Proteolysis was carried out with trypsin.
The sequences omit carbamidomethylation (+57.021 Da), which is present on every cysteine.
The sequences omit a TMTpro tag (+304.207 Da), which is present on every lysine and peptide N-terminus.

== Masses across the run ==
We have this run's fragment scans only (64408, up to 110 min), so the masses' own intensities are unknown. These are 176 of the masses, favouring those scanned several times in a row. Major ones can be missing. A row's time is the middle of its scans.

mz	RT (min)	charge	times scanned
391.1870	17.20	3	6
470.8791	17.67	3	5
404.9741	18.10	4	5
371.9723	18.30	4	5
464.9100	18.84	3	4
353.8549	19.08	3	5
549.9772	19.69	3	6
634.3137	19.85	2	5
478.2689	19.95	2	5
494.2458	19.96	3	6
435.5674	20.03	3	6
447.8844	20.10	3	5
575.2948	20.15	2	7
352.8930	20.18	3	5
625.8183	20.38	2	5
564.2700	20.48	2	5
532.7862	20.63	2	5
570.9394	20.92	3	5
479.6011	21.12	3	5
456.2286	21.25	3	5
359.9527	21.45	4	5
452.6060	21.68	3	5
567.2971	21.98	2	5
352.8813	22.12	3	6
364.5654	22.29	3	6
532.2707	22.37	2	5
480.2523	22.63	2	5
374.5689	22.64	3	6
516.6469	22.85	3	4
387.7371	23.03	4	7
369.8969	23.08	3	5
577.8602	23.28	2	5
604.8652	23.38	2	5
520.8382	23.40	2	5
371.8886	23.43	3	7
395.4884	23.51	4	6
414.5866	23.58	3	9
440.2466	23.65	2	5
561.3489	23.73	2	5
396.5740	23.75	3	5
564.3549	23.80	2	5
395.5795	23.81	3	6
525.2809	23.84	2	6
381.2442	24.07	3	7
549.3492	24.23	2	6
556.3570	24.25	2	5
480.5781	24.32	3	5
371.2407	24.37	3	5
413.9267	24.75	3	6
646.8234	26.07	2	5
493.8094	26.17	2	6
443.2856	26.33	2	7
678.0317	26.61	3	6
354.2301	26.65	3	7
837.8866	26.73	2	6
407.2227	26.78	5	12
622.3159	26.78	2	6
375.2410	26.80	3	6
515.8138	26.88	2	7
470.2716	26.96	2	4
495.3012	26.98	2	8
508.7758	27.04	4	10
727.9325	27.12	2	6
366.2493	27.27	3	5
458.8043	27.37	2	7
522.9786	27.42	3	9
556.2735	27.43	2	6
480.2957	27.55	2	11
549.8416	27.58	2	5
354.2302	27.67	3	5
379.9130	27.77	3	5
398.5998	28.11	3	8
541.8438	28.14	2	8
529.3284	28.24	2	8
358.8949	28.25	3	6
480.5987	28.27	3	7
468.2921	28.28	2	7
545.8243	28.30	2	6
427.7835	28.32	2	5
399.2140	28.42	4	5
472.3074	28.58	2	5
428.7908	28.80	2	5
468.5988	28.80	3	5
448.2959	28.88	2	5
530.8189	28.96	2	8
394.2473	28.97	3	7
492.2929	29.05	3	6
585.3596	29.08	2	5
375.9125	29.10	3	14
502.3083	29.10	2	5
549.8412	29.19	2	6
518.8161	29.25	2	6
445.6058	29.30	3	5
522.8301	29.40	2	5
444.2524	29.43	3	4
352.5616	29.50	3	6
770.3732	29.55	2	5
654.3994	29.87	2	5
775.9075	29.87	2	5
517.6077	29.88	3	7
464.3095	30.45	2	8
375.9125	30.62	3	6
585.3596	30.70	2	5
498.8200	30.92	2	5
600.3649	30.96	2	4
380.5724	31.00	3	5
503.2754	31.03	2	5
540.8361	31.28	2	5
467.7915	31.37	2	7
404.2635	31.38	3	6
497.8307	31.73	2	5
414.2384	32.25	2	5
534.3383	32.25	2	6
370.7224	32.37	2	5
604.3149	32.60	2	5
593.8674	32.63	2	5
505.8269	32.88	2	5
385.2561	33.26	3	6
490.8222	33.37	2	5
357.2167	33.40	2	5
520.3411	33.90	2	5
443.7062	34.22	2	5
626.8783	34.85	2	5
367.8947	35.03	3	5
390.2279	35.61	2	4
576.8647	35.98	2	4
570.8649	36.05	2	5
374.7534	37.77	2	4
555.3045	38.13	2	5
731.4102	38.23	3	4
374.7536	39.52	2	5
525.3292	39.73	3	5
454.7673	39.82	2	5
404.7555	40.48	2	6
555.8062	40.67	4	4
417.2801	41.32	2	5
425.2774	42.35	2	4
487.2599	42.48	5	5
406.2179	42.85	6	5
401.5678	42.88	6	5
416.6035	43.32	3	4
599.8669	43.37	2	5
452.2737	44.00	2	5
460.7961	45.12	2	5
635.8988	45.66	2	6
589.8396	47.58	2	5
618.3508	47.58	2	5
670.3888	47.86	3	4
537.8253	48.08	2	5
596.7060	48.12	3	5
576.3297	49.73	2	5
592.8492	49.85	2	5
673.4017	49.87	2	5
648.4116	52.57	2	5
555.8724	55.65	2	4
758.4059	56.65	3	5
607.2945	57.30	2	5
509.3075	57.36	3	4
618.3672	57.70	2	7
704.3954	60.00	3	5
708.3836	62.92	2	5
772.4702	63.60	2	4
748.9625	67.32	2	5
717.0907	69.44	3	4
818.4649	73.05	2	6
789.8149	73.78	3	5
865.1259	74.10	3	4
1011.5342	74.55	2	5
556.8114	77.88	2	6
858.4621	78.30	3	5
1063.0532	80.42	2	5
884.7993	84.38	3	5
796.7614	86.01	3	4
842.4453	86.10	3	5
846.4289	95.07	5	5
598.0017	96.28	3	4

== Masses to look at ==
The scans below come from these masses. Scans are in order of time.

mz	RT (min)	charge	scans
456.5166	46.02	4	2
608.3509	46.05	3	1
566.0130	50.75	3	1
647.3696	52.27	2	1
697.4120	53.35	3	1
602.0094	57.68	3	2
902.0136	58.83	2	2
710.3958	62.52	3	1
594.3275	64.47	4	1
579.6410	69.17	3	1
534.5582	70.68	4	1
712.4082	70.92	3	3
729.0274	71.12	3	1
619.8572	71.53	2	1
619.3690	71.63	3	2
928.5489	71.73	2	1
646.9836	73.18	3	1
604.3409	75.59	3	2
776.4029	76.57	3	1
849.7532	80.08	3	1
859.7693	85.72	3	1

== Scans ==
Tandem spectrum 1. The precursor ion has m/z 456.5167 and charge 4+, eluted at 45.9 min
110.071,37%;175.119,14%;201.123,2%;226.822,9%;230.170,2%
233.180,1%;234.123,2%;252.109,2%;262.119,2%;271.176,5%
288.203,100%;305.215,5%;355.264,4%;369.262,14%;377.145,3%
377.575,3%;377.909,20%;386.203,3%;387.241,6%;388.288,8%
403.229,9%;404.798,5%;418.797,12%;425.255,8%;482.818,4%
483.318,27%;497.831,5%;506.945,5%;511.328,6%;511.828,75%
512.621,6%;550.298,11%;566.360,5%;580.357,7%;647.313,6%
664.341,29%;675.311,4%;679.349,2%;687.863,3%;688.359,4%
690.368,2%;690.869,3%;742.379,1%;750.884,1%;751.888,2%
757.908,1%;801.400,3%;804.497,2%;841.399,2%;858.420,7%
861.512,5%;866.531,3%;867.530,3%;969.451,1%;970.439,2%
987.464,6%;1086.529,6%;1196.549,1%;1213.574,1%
Candidates, best first:
- KVEGHNFDIR (99%)
Fragment annotation: 288.20 is y2; 511.83 is b4²⁺; 110.07 is imm(H); 664.34 is y5; 483.32 is b3²⁺; 175.12 is y1; 369.26 is b1²⁺; 418.80 is b2²⁺; 550.30 is y4; 403.23 is y3; 425.26 is b6³⁺; 580.36 is b5²⁺; 858.42 is y7; 987.46 is y8; 647.31 is y5-NH3; 1086.53 is y9; 387.24 is b5³⁺; 512.62 is b8³⁺; 271.18 is y2-NH3; 305.22 is cleaved tag; 377.15 is NFD internal; 801.40 is y6; 386.20 is y3-NH3; 841.40 is y7-NH3; 234.12 is NF-CO internal; 252.11 is HN internal; 970.44 is y8-NH3; 262.12 is NF internal; 969.45 is y8-H2O

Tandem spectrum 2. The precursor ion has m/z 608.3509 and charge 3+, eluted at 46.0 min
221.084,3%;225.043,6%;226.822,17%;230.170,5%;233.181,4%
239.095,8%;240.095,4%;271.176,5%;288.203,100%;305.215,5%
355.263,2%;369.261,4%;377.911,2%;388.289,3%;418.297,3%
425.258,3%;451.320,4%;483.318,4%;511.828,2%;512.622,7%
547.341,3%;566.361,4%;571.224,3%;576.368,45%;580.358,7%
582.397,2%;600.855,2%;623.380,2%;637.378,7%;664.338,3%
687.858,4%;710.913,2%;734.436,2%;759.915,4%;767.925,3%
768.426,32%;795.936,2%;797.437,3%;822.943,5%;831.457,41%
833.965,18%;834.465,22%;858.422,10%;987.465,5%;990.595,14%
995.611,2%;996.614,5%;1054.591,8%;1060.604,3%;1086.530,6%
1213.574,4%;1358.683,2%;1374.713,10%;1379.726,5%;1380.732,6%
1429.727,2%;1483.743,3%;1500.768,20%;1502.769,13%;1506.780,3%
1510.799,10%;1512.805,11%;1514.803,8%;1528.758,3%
The same neutral mass as scan 1, in a different charge state and at about the same time. The peaks in common include scan 1's b3²⁺, b4²⁺, b5²⁺, y2, y5, y7, y8 and y9.
Candidates, best first:
- KVEGHNFDIR (99%)
Fragment annotation: 288.20 is y2; 768.43 is b8²⁺; 858.42 is y7; 637.38 is b6²⁺; 580.36 is b5²⁺; 1086.53 is y9; 305.22 is cleaved tag; 987.47 is y8; 271.18 is y2-NH3; 483.32 is b3²⁺; 759.92 is b8-NH3²⁺; 369.26 is b1²⁺; 664.34 is y5; 511.83 is b4²⁺; 710.91 is b7²⁺

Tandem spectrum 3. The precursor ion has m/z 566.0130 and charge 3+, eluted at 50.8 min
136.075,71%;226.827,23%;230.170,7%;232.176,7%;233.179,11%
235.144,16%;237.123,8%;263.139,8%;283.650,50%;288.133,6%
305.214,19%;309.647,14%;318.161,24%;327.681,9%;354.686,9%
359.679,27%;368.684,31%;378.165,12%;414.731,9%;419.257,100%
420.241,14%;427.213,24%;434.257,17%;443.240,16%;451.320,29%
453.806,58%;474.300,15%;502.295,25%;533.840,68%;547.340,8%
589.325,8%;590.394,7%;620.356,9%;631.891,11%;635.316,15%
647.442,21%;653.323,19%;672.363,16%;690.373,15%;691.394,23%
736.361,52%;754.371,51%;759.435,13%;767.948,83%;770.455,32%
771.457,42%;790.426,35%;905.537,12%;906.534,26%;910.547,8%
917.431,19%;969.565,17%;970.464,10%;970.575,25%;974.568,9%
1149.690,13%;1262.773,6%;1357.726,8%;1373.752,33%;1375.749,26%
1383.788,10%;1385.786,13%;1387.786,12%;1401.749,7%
Candidates, best first:
- EIGADVTVKR (90%)
Fragment annotation: 453.81 is y5²⁺; 790.43 is b5; 305.21 is cleaved tag; 434.26 is b1; 1149.69 is y8; 631.89 is y9²⁺; 547.34 is b2; 590.39 is y2-NH3; 1262.77 is y9

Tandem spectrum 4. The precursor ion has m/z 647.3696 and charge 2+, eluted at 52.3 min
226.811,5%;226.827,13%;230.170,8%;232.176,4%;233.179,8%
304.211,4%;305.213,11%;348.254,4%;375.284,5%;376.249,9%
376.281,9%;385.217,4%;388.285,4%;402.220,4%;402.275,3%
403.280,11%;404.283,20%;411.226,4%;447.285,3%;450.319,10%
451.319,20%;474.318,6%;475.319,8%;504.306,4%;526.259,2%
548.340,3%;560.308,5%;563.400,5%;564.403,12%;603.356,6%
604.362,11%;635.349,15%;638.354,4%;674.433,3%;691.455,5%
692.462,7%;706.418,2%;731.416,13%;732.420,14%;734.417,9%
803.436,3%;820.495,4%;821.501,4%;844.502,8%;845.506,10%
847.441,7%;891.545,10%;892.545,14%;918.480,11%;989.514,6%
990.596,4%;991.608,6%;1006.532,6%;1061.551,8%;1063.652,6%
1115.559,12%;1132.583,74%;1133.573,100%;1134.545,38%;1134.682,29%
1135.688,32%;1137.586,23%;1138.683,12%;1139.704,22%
Candidates, best first:
- AAGMVSANLR (90%)
Fragment annotation: 635.35 is b4; 918.48 is y9; 305.21 is cleaved tag; 376.25 is b1; 734.42 is b5; 847.44 is y8; 1006.53 is b8; 989.51 is b8-NH3; 560.31 is y5; 638.35 is precursor-H2O²⁺; 504.31 is b3; 348.25 is a1; 385.22 is y3-NH3; 447.29 is b2; 803.44 is b6-H2O; 706.42 is a5

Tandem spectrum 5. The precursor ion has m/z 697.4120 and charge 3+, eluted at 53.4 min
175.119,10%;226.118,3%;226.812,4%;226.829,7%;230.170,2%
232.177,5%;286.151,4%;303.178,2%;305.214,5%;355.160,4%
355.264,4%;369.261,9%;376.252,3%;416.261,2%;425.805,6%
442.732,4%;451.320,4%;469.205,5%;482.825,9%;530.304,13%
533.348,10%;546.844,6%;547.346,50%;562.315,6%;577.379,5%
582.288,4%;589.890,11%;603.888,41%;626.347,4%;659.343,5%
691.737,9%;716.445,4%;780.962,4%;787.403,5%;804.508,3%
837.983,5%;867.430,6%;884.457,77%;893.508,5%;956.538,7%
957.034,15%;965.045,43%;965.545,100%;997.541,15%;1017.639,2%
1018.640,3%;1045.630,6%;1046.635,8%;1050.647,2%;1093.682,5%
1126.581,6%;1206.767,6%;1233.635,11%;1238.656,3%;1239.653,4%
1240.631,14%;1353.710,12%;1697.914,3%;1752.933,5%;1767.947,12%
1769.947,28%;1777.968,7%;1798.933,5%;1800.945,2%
Candidates, best first:
- KLNEIPQENIQR (99%)
Fragment annotation: 884.46 is y7; 547.35 is b4²⁺; 603.89 is b5²⁺; 997.54 is y8; 1240.63 is y10; 530.30 is y4; 1353.71 is y11; 175.12 is y1; 691.74 is precursor-NH3³⁺; 369.26 is b1²⁺; 482.83 is b3²⁺; 425.81 is b2²⁺; 867.43 is y7-NH3; 1126.58 is y9; 1206.77 is b5; 837.98 is b9²⁺; 659.34 is y5; 787.40 is y6; 469.21 is PQEN internal; 305.21 is cleaved tag; 1093.68 is b4; 355.16 is PQE internal; 442.73 is y7²⁺; 582.29 is PQENI internal; 286.15 is y2-NH3; 716.45 is b7²⁺; 780.96 is b8²⁺; 226.12 is PQ internal; 416.26 is y3; 303.18 is y2

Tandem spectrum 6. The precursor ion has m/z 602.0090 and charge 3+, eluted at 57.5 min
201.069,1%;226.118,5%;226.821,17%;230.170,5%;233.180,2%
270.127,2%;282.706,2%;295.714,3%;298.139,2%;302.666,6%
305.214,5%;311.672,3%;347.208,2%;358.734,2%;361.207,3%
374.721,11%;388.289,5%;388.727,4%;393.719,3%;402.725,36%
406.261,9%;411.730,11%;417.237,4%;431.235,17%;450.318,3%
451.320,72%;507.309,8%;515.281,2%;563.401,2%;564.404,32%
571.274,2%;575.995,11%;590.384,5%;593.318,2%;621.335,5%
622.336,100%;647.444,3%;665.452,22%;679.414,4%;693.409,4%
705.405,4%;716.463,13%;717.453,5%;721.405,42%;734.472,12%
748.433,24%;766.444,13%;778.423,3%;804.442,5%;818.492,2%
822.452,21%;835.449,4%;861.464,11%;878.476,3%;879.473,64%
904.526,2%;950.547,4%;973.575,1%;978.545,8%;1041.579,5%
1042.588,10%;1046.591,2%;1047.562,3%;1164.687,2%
Candidates, best first:
- TTDVTGVCTLK via the M+1 peak (99%)
Fragment annotation: 622.34 is b3; 451.32 is y1; 879.47 is b6; 721.41 is b4; 564.40 is y2; 665.45 is y3; 822.45 is b5; 861.46 is b6-H2O; 406.26 is b1; 507.31 is b2; 978.55 is b7; 305.21 is cleaved tag; 804.44 is b5-H2O; 693.41 is a4; 950.55 is a7; 647.44 is y3-H2O; 282.71 is y2²⁺

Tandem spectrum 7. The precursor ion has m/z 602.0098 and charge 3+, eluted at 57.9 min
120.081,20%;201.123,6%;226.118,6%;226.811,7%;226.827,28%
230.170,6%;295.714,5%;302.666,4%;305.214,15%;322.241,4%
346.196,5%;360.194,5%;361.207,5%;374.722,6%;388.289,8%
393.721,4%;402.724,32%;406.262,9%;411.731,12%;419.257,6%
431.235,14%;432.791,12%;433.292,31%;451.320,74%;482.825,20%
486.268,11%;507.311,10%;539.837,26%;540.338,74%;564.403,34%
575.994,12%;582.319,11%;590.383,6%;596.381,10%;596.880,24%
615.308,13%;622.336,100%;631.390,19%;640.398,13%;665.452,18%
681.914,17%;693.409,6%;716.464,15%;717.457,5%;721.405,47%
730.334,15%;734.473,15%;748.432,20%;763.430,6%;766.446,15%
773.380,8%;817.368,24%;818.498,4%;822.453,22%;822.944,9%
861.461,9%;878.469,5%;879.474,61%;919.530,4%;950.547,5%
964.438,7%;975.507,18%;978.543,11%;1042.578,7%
Candidates, best first:
- TTDVTGVCTLK via the M+1 peak (99%)
Fragment annotation: 622.34 is b3; 451.32 is y1; 879.47 is b6; 721.41 is b4; 564.40 is y2; 822.45 is b5; 665.45 is y3; 305.21 is cleaved tag; 978.54 is b7; 507.31 is b2; 861.46 is b6-H2O; 406.26 is b1; 693.41 is a4; 950.55 is a7

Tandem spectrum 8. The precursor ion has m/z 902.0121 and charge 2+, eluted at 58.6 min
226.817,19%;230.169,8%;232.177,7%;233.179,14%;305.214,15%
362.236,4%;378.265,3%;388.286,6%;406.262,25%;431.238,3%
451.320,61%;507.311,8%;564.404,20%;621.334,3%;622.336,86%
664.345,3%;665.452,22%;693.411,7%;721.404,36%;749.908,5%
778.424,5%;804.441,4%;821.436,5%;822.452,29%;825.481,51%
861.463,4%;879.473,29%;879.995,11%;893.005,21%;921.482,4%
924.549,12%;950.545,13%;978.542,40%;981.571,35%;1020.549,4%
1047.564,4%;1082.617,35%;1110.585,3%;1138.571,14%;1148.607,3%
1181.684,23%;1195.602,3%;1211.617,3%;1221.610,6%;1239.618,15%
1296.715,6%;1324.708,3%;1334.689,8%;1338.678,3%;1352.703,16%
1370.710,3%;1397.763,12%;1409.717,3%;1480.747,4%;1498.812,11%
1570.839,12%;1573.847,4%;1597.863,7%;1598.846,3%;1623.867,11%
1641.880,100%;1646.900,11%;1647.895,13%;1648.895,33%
Candidates, best first:
- TTDVTGVCTLK (99%)
Fragment annotation: 622.34 is b3; 451.32 is y1; 825.48 is y4; 978.54 is b7; 721.40 is b4; 981.57 is y6; 1082.62 is y7; 879.47 is b6; 822.45 is b5; 406.26 is b1; 1181.68 is y8; 665.45 is y3; 893.01 is precursor-H2O²⁺; 564.40 is y2; 1352.70 is b10; 1239.62 is b9; 305.21 is cleaved tag; 1138.57 is b8; 950.55 is a7; 924.55 is y5; 1397.76 is y10; 507.31 is b2; 1334.69 is b10-H2O; 693.41 is a4; 1221.61 is b9-H2O; 1296.72 is y9; 861.46 is b6-H2O; 804.44 is b5-H2O; 1324.71 is a10; 1211.62 is a9; 378.27 is a1

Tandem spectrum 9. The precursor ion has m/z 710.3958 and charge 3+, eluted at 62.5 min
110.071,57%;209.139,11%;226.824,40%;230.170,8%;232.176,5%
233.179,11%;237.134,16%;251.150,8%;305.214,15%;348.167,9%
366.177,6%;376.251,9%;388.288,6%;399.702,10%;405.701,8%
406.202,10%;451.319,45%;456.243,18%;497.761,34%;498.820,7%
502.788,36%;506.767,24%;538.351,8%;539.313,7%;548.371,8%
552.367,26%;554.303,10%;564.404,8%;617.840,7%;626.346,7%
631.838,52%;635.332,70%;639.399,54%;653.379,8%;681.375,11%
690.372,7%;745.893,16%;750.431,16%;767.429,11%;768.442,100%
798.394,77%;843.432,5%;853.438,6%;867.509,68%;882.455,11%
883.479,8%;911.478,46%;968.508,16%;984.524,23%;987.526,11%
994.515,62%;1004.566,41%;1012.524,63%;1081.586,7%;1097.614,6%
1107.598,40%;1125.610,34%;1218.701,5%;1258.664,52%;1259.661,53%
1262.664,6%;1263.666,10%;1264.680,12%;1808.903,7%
Candidates, best first:
- AGSDYLTIHVESTK (99%)
Fragment annotation: 768.44 is y4; 798.39 is b5; 635.33 is b4; 867.51 is y5; 1012.52 is b7; 994.52 is b7-H2O; 110.07 is imm(H); 639.40 is y3; 631.84 is b9²⁺; 911.48 is b6; 451.32 is y1; 1004.57 is y6; 1107.60 is b8-H2O; 502.79 is y6²⁺; 1125.61 is b8; 552.37 is y2; 984.52 is a7; 237.13 is HV internal; 750.43 is y4-H2O; 745.89 is b11²⁺; 305.21 is cleaved tag; 209.14 is HV-CO internal; 681.38 is b10²⁺; 376.25 is b1; 348.17 is HVE-H2O internal; 883.48 is a6; 251.15 is IH internal; 1262.66 is b9; 366.18 is HVE internal; 1097.61 is a8; 1218.70 is y8

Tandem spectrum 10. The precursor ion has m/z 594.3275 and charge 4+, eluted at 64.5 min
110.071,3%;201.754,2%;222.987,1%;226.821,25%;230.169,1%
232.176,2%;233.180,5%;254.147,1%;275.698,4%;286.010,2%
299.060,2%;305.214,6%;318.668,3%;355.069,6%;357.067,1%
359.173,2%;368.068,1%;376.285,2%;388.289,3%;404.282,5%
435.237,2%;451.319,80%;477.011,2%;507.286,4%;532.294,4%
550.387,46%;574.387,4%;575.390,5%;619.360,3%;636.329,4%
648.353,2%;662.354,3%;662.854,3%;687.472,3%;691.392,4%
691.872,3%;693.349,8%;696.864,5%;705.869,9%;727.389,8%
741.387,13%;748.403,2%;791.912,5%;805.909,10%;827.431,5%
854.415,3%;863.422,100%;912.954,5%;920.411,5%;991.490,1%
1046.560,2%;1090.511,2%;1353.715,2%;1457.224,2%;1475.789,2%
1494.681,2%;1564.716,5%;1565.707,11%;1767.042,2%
Candidates, best first:
- W(ox)EGITRPYSAEDVVK (90%)
Fragment annotation: 863.42 is b12²⁺; 451.32 is y1; 550.39 is y2; 741.39 is b10²⁺; 805.91 is b11²⁺; 705.87 is b9²⁺; 693.35 is b3; 305.21 is cleaved tag; 696.86 is b9-H2O²⁺; 912.95 is b13²⁺; 507.29 is b1; 275.70 is y2²⁺; 636.33 is b2; 532.29 is b6²⁺; 662.35 is b8²⁺; 662.85 is b8²⁺ 13C; 854.42 is b12-H2O²⁺; 1046.56 is b6-NH3

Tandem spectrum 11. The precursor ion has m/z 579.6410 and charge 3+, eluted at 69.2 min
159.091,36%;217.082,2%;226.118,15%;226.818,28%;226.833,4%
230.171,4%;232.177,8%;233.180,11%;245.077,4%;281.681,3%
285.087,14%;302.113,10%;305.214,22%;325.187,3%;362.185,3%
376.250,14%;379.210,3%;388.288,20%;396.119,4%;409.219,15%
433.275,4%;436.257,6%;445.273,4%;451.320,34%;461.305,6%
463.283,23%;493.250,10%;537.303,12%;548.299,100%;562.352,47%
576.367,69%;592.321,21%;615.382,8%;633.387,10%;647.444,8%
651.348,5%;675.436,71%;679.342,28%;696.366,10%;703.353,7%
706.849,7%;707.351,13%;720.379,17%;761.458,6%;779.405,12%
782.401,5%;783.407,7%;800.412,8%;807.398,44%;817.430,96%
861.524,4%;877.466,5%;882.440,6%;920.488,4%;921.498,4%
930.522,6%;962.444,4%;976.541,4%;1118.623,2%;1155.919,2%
Candidates, best first:
- AGDMQLPQVNGFR (99%)
Fragment annotation: 548.30 is b3; 817.43 is y7; 807.40 is b5; 679.34 is b4; 305.21 is cleaved tag; 592.32 is y5; 720.38 is y6; 409.22 is y7²⁺; 376.25 is b1; 779.41 is a5; 493.25 is y4; 800.41 is y7-NH3; 703.35 is y6-NH3; 930.52 is y8; 651.35 is a4; 433.28 is b2; 921.50 is b6 13C; 920.49 is b6; 325.19 is PQV internal; 362.19 is y3-NH3; 379.21 is y3

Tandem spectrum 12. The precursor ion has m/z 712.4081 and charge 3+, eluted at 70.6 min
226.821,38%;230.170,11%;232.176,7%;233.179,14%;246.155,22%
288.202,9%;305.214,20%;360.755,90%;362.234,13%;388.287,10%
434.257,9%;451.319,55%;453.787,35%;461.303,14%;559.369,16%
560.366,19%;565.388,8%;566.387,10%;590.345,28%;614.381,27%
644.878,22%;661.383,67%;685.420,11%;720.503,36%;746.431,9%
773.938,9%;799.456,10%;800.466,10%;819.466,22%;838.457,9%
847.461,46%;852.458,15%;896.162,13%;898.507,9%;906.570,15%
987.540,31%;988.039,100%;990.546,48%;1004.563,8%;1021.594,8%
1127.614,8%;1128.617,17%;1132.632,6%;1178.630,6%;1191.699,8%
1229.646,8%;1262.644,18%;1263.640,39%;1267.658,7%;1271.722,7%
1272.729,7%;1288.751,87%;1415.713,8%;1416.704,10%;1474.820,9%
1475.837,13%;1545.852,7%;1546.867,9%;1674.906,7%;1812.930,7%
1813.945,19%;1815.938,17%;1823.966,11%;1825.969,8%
Candidates, best first:
- GVEAWPAVDADLRK (99%)
Fragment annotation: 360.76 is y3²⁺; 1288.75 is y9; 661.38 is b4; 451.32 is y1; 847.46 is b5; 720.50 is y3; 453.79 is y5²⁺; 590.35 is b3; 644.88 is y9²⁺; 819.47 is a5; 305.21 is cleaved tag; 906.57 is y5; 461.30 is b2; 362.23 is b1; 1474.82 is y10; 1191.70 is y8; 1229.65 is b9; 1021.59 is y6; 1415.71 is b11; 1004.56 is y6-NH3; 1272.73 is y9-NH3 13C; 1271.72 is y9-NH3; 1674.91 is y12

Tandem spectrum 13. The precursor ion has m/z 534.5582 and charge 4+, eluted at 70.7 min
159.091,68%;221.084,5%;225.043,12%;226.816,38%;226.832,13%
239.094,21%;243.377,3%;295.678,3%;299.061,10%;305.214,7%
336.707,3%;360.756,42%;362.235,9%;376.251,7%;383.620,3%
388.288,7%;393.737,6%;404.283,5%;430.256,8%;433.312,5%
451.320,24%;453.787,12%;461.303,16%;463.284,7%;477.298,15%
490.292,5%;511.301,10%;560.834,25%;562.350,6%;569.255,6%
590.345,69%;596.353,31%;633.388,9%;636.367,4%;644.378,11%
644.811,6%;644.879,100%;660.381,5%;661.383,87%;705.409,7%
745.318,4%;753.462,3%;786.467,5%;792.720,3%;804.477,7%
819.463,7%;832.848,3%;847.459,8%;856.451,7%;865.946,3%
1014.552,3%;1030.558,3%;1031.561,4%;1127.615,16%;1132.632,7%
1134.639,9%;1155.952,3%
The same neutral mass as scan 12, in a different charge state and at about the same time. Recurring here: scan 12's b2, b3, b4, b5, y1, y3²⁺, y5²⁺ and y9²⁺.
Candidates, best first:
- GVEAWPAVDADLRK (99%)
Fragment annotation: 644.88 is y9²⁺; 661.38 is b4; 590.35 is b3; 159.09 is imm(W); 360.76 is y3²⁺; 596.35 is y8²⁺; 560.83 is y7²⁺; 451.32 is y1; 461.30 is b2; 453.79 is y5²⁺; 511.30 is y6²⁺; 362.24 is b1; 633.39 is a4; 847.46 is b5; 430.26 is y9³⁺; 305.21 is cleaved tag; 819.46 is a5; 562.35 is a3; 569.26 is PAVDAD internal; 433.31 is a2; 636.37 is y9-NH3²⁺

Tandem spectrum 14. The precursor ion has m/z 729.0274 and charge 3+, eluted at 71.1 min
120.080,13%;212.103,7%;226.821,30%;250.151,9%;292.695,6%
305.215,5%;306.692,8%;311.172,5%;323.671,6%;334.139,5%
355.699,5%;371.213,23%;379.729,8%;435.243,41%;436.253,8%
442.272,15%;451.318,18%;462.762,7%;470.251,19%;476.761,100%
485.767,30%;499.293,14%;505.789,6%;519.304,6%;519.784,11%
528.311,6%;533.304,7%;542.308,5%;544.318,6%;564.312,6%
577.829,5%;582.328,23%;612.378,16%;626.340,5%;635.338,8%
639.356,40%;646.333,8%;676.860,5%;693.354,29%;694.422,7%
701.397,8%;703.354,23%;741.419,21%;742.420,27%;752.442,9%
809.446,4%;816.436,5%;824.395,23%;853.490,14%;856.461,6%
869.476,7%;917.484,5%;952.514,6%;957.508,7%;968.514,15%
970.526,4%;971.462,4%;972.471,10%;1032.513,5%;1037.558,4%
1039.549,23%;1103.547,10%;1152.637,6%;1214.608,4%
Candidates, best first:
- MQEMFGEATNPTIAQGR (99%)
Fragment annotation: 693.35 is b3; 742.42 is y7; 824.40 is b4; 470.25 is y9-H2O²⁺; 120.08 is imm(F); 436.25 is b1; 957.51 is y9; 856.46 is y8; 564.31 is b2; 544.32 is y5; 305.22 is cleaved tag; 1214.61 is y12; 971.46 is b5
Likely interfering peptide: HGLEQTIADTLGPGGIM(ox)R [z=3] - 499.29 is b2; 612.38 is b3; 646.33 is y6; 703.35 is y7; 741.42 is b4; 816.44 is y8; 869.48 is b5; 917.48 is y9; 970.53 is b6; 1032.51 is y10; 1103.55 is y11

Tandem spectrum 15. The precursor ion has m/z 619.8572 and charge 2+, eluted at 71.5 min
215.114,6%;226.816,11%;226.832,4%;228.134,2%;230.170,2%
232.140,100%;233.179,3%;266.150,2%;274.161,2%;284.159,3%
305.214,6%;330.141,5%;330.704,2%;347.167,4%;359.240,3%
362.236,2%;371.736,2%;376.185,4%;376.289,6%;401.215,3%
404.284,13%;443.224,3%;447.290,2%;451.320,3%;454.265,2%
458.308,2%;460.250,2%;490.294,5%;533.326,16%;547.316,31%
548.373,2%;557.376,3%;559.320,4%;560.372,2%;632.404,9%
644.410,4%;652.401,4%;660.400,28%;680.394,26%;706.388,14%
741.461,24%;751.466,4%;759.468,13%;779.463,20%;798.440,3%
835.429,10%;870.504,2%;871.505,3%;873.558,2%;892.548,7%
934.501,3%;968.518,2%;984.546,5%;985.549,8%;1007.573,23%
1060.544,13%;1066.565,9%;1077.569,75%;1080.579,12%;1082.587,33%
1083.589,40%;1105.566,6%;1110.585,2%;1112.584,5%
Candidates, best first:
- VEFVLDGR (99%)
Fragment annotation: 232.14 is y2; 680.39 is b3; 1007.57 is b6; 779.46 is b4; 533.33 is b2; 706.39 is y6; 404.28 is b1; 835.43 is y7; 892.55 is b5; 215.11 is y2-NH3; 305.21 is cleaved tag; 376.29 is a1; 330.14 is y3-NH3; 347.17 is y3; 559.32 is y5; 376.19 is EFV internal; 652.40 is a3; 751.47 is a4; 443.22 is y4-NH3; 460.25 is y4
Likely interfering peptide: GQGIVLNEPSVVAIR [z=3] - 359.24 is y3; 458.31 is y4; 490.29 is b2; 547.32 is b3; 557.38 is y5; 644.41 is y6; 660.40 is b4; 741.46 is y7; 759.47 is b5; 870.50 is y8; 984.55 is y9

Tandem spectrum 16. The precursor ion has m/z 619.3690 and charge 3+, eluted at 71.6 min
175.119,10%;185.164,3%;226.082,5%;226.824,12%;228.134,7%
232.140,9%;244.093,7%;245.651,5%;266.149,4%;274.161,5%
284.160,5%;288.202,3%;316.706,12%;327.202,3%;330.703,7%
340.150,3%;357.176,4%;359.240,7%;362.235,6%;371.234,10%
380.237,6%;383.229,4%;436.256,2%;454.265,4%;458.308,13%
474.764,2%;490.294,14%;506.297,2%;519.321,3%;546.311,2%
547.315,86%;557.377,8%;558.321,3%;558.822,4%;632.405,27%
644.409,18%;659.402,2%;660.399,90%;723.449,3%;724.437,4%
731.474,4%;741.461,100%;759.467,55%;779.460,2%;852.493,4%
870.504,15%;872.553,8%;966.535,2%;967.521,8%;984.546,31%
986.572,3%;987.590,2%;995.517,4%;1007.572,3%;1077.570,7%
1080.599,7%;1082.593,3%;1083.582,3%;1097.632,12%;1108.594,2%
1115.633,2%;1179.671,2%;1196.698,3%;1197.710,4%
Candidates, best first:
- GQGIVLNEPSVVAIR (99%)
Fragment annotation: 741.46 is y7; 660.40 is b4; 547.32 is b3; 759.47 is b5; 984.55 is y9; 632.41 is a4; 644.41 is y6; 870.50 is y8; 490.29 is b2; 458.31 is y4; 1097.63 is y10; 175.12 is y1; 371.23 is y7²⁺; 872.55 is b6; 557.38 is y5; 967.52 is y9-NH3; 359.24 is y3; 1080.60 is y10-NH3; 228.13 is LN internal; 244.09 is NE internal; 362.24 is b1; 284.16 is PSV internal; 226.08 is NE-H2O internal; 731.47 is a5; 357.18 is LNE internal; 852.49 is y8-H2O; 454.27 is PSVVA internal; 266.15 is PSV-H2O internal; 383.23 is PSVV internal; 724.44 is y7-NH3; 1197.71 is y11 13C; 519.32 is a3; 327.20 is VLN internal; 1196.70 is y11; 723.45 is y7-H2O; 288.20 is y2; 1179.67 is y11-NH3; 966.54 is y9-H2O; 1115.63 is b8

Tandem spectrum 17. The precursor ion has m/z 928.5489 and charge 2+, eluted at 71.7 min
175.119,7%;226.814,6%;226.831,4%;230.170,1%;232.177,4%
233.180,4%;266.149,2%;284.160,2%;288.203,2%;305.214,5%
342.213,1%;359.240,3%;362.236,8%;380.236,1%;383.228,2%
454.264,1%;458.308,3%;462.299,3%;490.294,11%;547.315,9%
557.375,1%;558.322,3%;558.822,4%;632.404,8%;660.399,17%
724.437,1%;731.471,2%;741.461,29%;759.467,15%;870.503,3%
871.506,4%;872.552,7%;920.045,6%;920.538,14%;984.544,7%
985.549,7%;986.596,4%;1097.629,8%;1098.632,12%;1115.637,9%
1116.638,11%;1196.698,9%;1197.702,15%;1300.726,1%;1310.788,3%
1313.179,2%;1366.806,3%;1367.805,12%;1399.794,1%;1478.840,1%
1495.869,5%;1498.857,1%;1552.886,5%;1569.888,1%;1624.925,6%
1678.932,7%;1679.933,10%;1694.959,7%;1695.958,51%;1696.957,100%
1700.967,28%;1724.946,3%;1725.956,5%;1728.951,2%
The same neutral mass as scan 16, at another charge and at about the same time. Recurring here: scan 16's y3, y4, y5, y7, y8, y9, y10 and y11.
Candidates, best first:
- GQGIVLNEPSVVAIR (99%)
Fragment annotation: 741.46 is y7; 660.40 is b4; 759.47 is b5; 1116.64 is b8 13C; 490.29 is b2; 1115.64 is b8; 547.32 is b3; 1196.70 is y11; 632.40 is a4; 1097.63 is y10; 362.24 is b1; 175.12 is y1; 985.55 is y9 13C; 872.55 is b6; 984.54 is y9; 305.21 is cleaved tag; 986.60 is b7; 870.50 is y8; 1366.81 is y13; 462.30 is a2; 359.24 is y3; 458.31 is y4; 288.20 is y2; 266.15 is PSV-H2O internal; 383.23 is PSVV internal; 731.47 is a5; 284.16 is PSV internal; 724.44 is y7-NH3; 342.21 is y3-NH3; 454.26 is PSVVA internal; 557.38 is y5

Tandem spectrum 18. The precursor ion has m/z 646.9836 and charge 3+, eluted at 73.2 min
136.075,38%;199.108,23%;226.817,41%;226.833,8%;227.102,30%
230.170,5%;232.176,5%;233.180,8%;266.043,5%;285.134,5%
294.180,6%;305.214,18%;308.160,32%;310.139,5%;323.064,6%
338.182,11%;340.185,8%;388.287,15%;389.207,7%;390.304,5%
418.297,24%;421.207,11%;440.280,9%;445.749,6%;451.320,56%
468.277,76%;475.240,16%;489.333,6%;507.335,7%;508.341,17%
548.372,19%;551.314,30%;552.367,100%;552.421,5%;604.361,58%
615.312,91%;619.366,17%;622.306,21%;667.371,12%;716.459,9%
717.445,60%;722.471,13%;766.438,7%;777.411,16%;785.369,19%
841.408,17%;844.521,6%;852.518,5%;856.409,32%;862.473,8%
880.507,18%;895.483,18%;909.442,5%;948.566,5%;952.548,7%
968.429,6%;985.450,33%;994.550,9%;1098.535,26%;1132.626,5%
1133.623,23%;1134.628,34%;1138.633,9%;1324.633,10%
Candidates, best first:
- YM(ox)PELEAYFHYR (99%)
Fragment annotation: 615.31 is b2; 468.28 is b1; 136.08 is imm(Y); 985.45 is y7; 856.41 is y6; 551.31 is b2-CH4SO; 1098.54 is y8; 622.31 is y4; 785.37 is y5; 305.21 is cleaved tag; 841.41 is b4; 475.24 is y3; 777.41 is b4-CH4SO; 338.18 is y2; 1324.63 is y10; 440.28 is a1; 340.19 is PEL internal; 968.43 is y7-NH3

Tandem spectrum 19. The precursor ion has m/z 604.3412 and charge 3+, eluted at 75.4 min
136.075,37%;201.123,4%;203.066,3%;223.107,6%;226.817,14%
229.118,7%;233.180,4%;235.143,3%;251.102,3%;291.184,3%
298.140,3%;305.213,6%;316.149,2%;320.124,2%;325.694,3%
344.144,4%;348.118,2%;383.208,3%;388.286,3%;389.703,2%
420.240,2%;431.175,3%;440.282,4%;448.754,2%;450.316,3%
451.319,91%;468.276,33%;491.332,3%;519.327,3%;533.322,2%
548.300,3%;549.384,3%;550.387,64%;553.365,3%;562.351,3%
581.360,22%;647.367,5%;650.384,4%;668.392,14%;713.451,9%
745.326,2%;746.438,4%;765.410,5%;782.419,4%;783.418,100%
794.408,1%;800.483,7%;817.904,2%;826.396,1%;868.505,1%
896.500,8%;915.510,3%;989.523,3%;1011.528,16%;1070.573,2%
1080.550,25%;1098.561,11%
Candidates, best first:
- YISDIDSYVK (99%)
Fragment annotation: 783.42 is b4; 451.32 is y1; 550.39 is y2; 136.08 is imm(Y); 468.28 is b1; 1080.55 is b7-H2O; 581.36 is b2; 1011.53 is b6; 668.39 is b3; 1098.56 is b7; 713.45 is y3; 896.50 is b5; 800.48 is y4; 229.12 is DI internal; 223.11 is SY-CO internal; 305.21 is cleaved tag; 765.41 is b4-H2O; 201.12 is IS internal; 440.28 is a1; 650.38 is b3-H2O; 344.14 is DID internal; 203.07 is SD internal; 915.51 is y5; 431.18 is SDID internal; 298.14 is ISD-H2O internal; 251.10 is SY internal; 553.37 is a2; 316.15 is ISD internal; 1070.57 is a7; 868.51 is a5

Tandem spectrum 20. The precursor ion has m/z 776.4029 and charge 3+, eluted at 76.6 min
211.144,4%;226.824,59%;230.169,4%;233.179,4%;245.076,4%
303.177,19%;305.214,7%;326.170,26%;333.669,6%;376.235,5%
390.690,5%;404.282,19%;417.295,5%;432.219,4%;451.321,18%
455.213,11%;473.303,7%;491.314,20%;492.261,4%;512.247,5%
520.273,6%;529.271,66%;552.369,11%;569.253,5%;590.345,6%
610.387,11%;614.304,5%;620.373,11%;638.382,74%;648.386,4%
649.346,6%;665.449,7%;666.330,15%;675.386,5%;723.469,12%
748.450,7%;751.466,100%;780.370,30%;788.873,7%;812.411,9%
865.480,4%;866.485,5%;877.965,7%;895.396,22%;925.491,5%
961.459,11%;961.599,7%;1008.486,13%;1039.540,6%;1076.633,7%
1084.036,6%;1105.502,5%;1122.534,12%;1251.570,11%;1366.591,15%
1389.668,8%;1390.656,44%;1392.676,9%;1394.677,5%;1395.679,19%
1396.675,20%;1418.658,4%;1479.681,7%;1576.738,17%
Candidates, best first:
- VSFLPLDENLDNHPEQR (99%)
Fragment annotation: 751.47 is b4; 638.38 is b3; 529.27 is y4; 780.37 is y6; 326.17 is PLD internal; 895.40 is y7; 491.31 is b2; 404.28 is b1; 303.18 is y2; 1576.74 is y13; 666.33 is y5; 1366.59 is y11; 1008.49 is y8; 723.47 is a4; 1122.53 is y9; 610.39 is a3; 1251.57 is y10; 620.37 is b3-H2O; 455.21 is PLDE internal; 788.87 is y13²⁺; 961.60 is b6; 1479.68 is y12; 473.30 is b2-H2O; 1076.63 is b7; 305.21 is cleaved tag; 333.67 is y5²⁺; 390.69 is y6²⁺; 512.25 is y4-NH3; 569.25 is PLDEN internal; 1105.50 is y9-NH3; 245.08 is DE internal; 211.14 is LP internal; 432.22 is y3

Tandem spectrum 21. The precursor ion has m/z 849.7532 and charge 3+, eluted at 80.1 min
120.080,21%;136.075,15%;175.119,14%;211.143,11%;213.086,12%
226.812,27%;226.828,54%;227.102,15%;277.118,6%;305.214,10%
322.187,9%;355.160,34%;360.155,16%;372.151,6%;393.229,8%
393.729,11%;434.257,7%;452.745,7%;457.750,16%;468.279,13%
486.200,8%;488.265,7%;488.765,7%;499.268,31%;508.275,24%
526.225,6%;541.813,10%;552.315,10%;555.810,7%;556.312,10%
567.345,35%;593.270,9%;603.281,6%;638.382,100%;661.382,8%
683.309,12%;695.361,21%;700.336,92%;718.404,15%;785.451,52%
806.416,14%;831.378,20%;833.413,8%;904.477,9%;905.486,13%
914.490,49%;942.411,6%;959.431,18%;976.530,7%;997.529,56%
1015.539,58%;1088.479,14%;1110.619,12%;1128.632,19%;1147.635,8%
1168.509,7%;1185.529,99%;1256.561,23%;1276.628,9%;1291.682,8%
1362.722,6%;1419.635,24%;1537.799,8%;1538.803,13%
Candidates, best first:
- YVAFETIYAPEQMPGQQDR (99%)
Fragment annotation: 638.38 is b3; 1185.53 is y10; 700.34 is y6; 1015.54 is b6; 997.53 is b6-H2O; 785.45 is b4; 914.49 is b5; 567.35 is b2; 355.16 is PEQ internal; 1419.64 is y12; 1256.56 is y11; 120.08 is imm(F); 831.38 is y7; 1128.63 is b7; 959.43 is y8; 136.08 is imm(Y); 227.10 is PE internal; 175.12 is y1; 1088.48 is y9; 468.28 is b1; 683.31 is y6-NH3; 1110.62 is b7-H2O; 305.21 is cleaved tag; 593.27 is y10²⁺; 1291.68 is b8; 486.20 is PEQM internal; 1168.51 is y10-NH3; 942.41 is y8-NH3; 603.28 is y5; 526.23 is PGQQD internal; 372.15 is QQD internal; 1362.72 is b9; 277.12 is FE internal

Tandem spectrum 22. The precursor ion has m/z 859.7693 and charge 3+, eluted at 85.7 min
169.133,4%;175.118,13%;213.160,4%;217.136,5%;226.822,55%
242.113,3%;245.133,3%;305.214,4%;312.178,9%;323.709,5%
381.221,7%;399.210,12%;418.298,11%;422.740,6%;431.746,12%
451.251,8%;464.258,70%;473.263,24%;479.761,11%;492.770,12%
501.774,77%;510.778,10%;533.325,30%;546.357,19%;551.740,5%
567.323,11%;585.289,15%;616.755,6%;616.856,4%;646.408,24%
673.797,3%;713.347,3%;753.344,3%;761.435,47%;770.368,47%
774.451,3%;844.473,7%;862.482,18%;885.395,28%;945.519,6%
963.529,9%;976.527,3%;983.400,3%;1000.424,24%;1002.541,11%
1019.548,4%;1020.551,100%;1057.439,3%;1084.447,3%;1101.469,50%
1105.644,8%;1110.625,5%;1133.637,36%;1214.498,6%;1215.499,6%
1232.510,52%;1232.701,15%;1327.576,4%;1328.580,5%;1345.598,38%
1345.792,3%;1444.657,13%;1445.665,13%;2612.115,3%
Candidates, best first:
- LDIDTTGLVLMTDDGQWSHR (99%)
Fragment annotation: 1020.55 is b7; 1232.51 is y10; 1101.47 is y9; 761.44 is b4; 770.37 is y6; 1345.60 is y11; 1133.64 is b8; 533.33 is b2; 885.40 is y7; 646.41 is b3; 1000.42 is y8; 862.48 is b5; 585.29 is y4; 1232.70 is b9; 175.12 is y1; 1445.67 is y12 13C; 1444.66 is y12; 399.21 is y3; 1002.54 is b7-H2O; 418.30 is b1; 312.18 is y2; 963.53 is b6; 1105.64 is a8; 844.47 is b5-H2O; 1215.50 is y10-H2O 13C; 1214.50 is y10-H2O; 616.76 is y10²⁺; 945.52 is b6-H2O; 1328.58 is y11-H2O 13C; 217.14 is LM-CO internal; 305.21 is cleaved tag; 1327.58 is y11-H2O; 213.16 is LV internal; 713.35 is y5; 983.40 is y8-NH3; 1345.79 is b10; 1084.45 is y9-NH3; 753.34 is y6-NH3; 245.13 is LM internal

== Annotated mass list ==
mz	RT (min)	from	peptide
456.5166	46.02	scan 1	KVEGHNFDIR
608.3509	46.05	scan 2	KVEGHNFDIR
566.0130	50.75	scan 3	EIGADVTVKR
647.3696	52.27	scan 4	AAGMVSANLR
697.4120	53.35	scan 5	KLNEIPQENIQR
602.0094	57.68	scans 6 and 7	TTDVTGVCTLK via the M+1 peak
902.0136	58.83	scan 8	TTDVTGVCTLK
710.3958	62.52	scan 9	AGSDYLTIHVESTK
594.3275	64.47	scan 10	W(ox)EGITRPYSAEDVVK
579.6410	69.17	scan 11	AGDMQLPQVNGFR
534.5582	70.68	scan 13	GVEAWPAVDADLRK
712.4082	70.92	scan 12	GVEAWPAVDADLRK
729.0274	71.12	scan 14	MQEMFGEATNPTIAQGR
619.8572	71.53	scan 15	VEFVLDGR
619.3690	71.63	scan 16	GQGIVLNEPSVVAIR
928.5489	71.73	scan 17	GQGIVLNEPSVVAIR
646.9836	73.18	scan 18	YM(ox)PELEAYFHYR
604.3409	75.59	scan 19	YISDIDSYVK
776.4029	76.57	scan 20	VSFLPLDENLDNHPEQR
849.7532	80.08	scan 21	YVAFETIYAPEQMPGQQDR
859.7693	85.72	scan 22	LDIDTTGLVLMTDDGQWSHR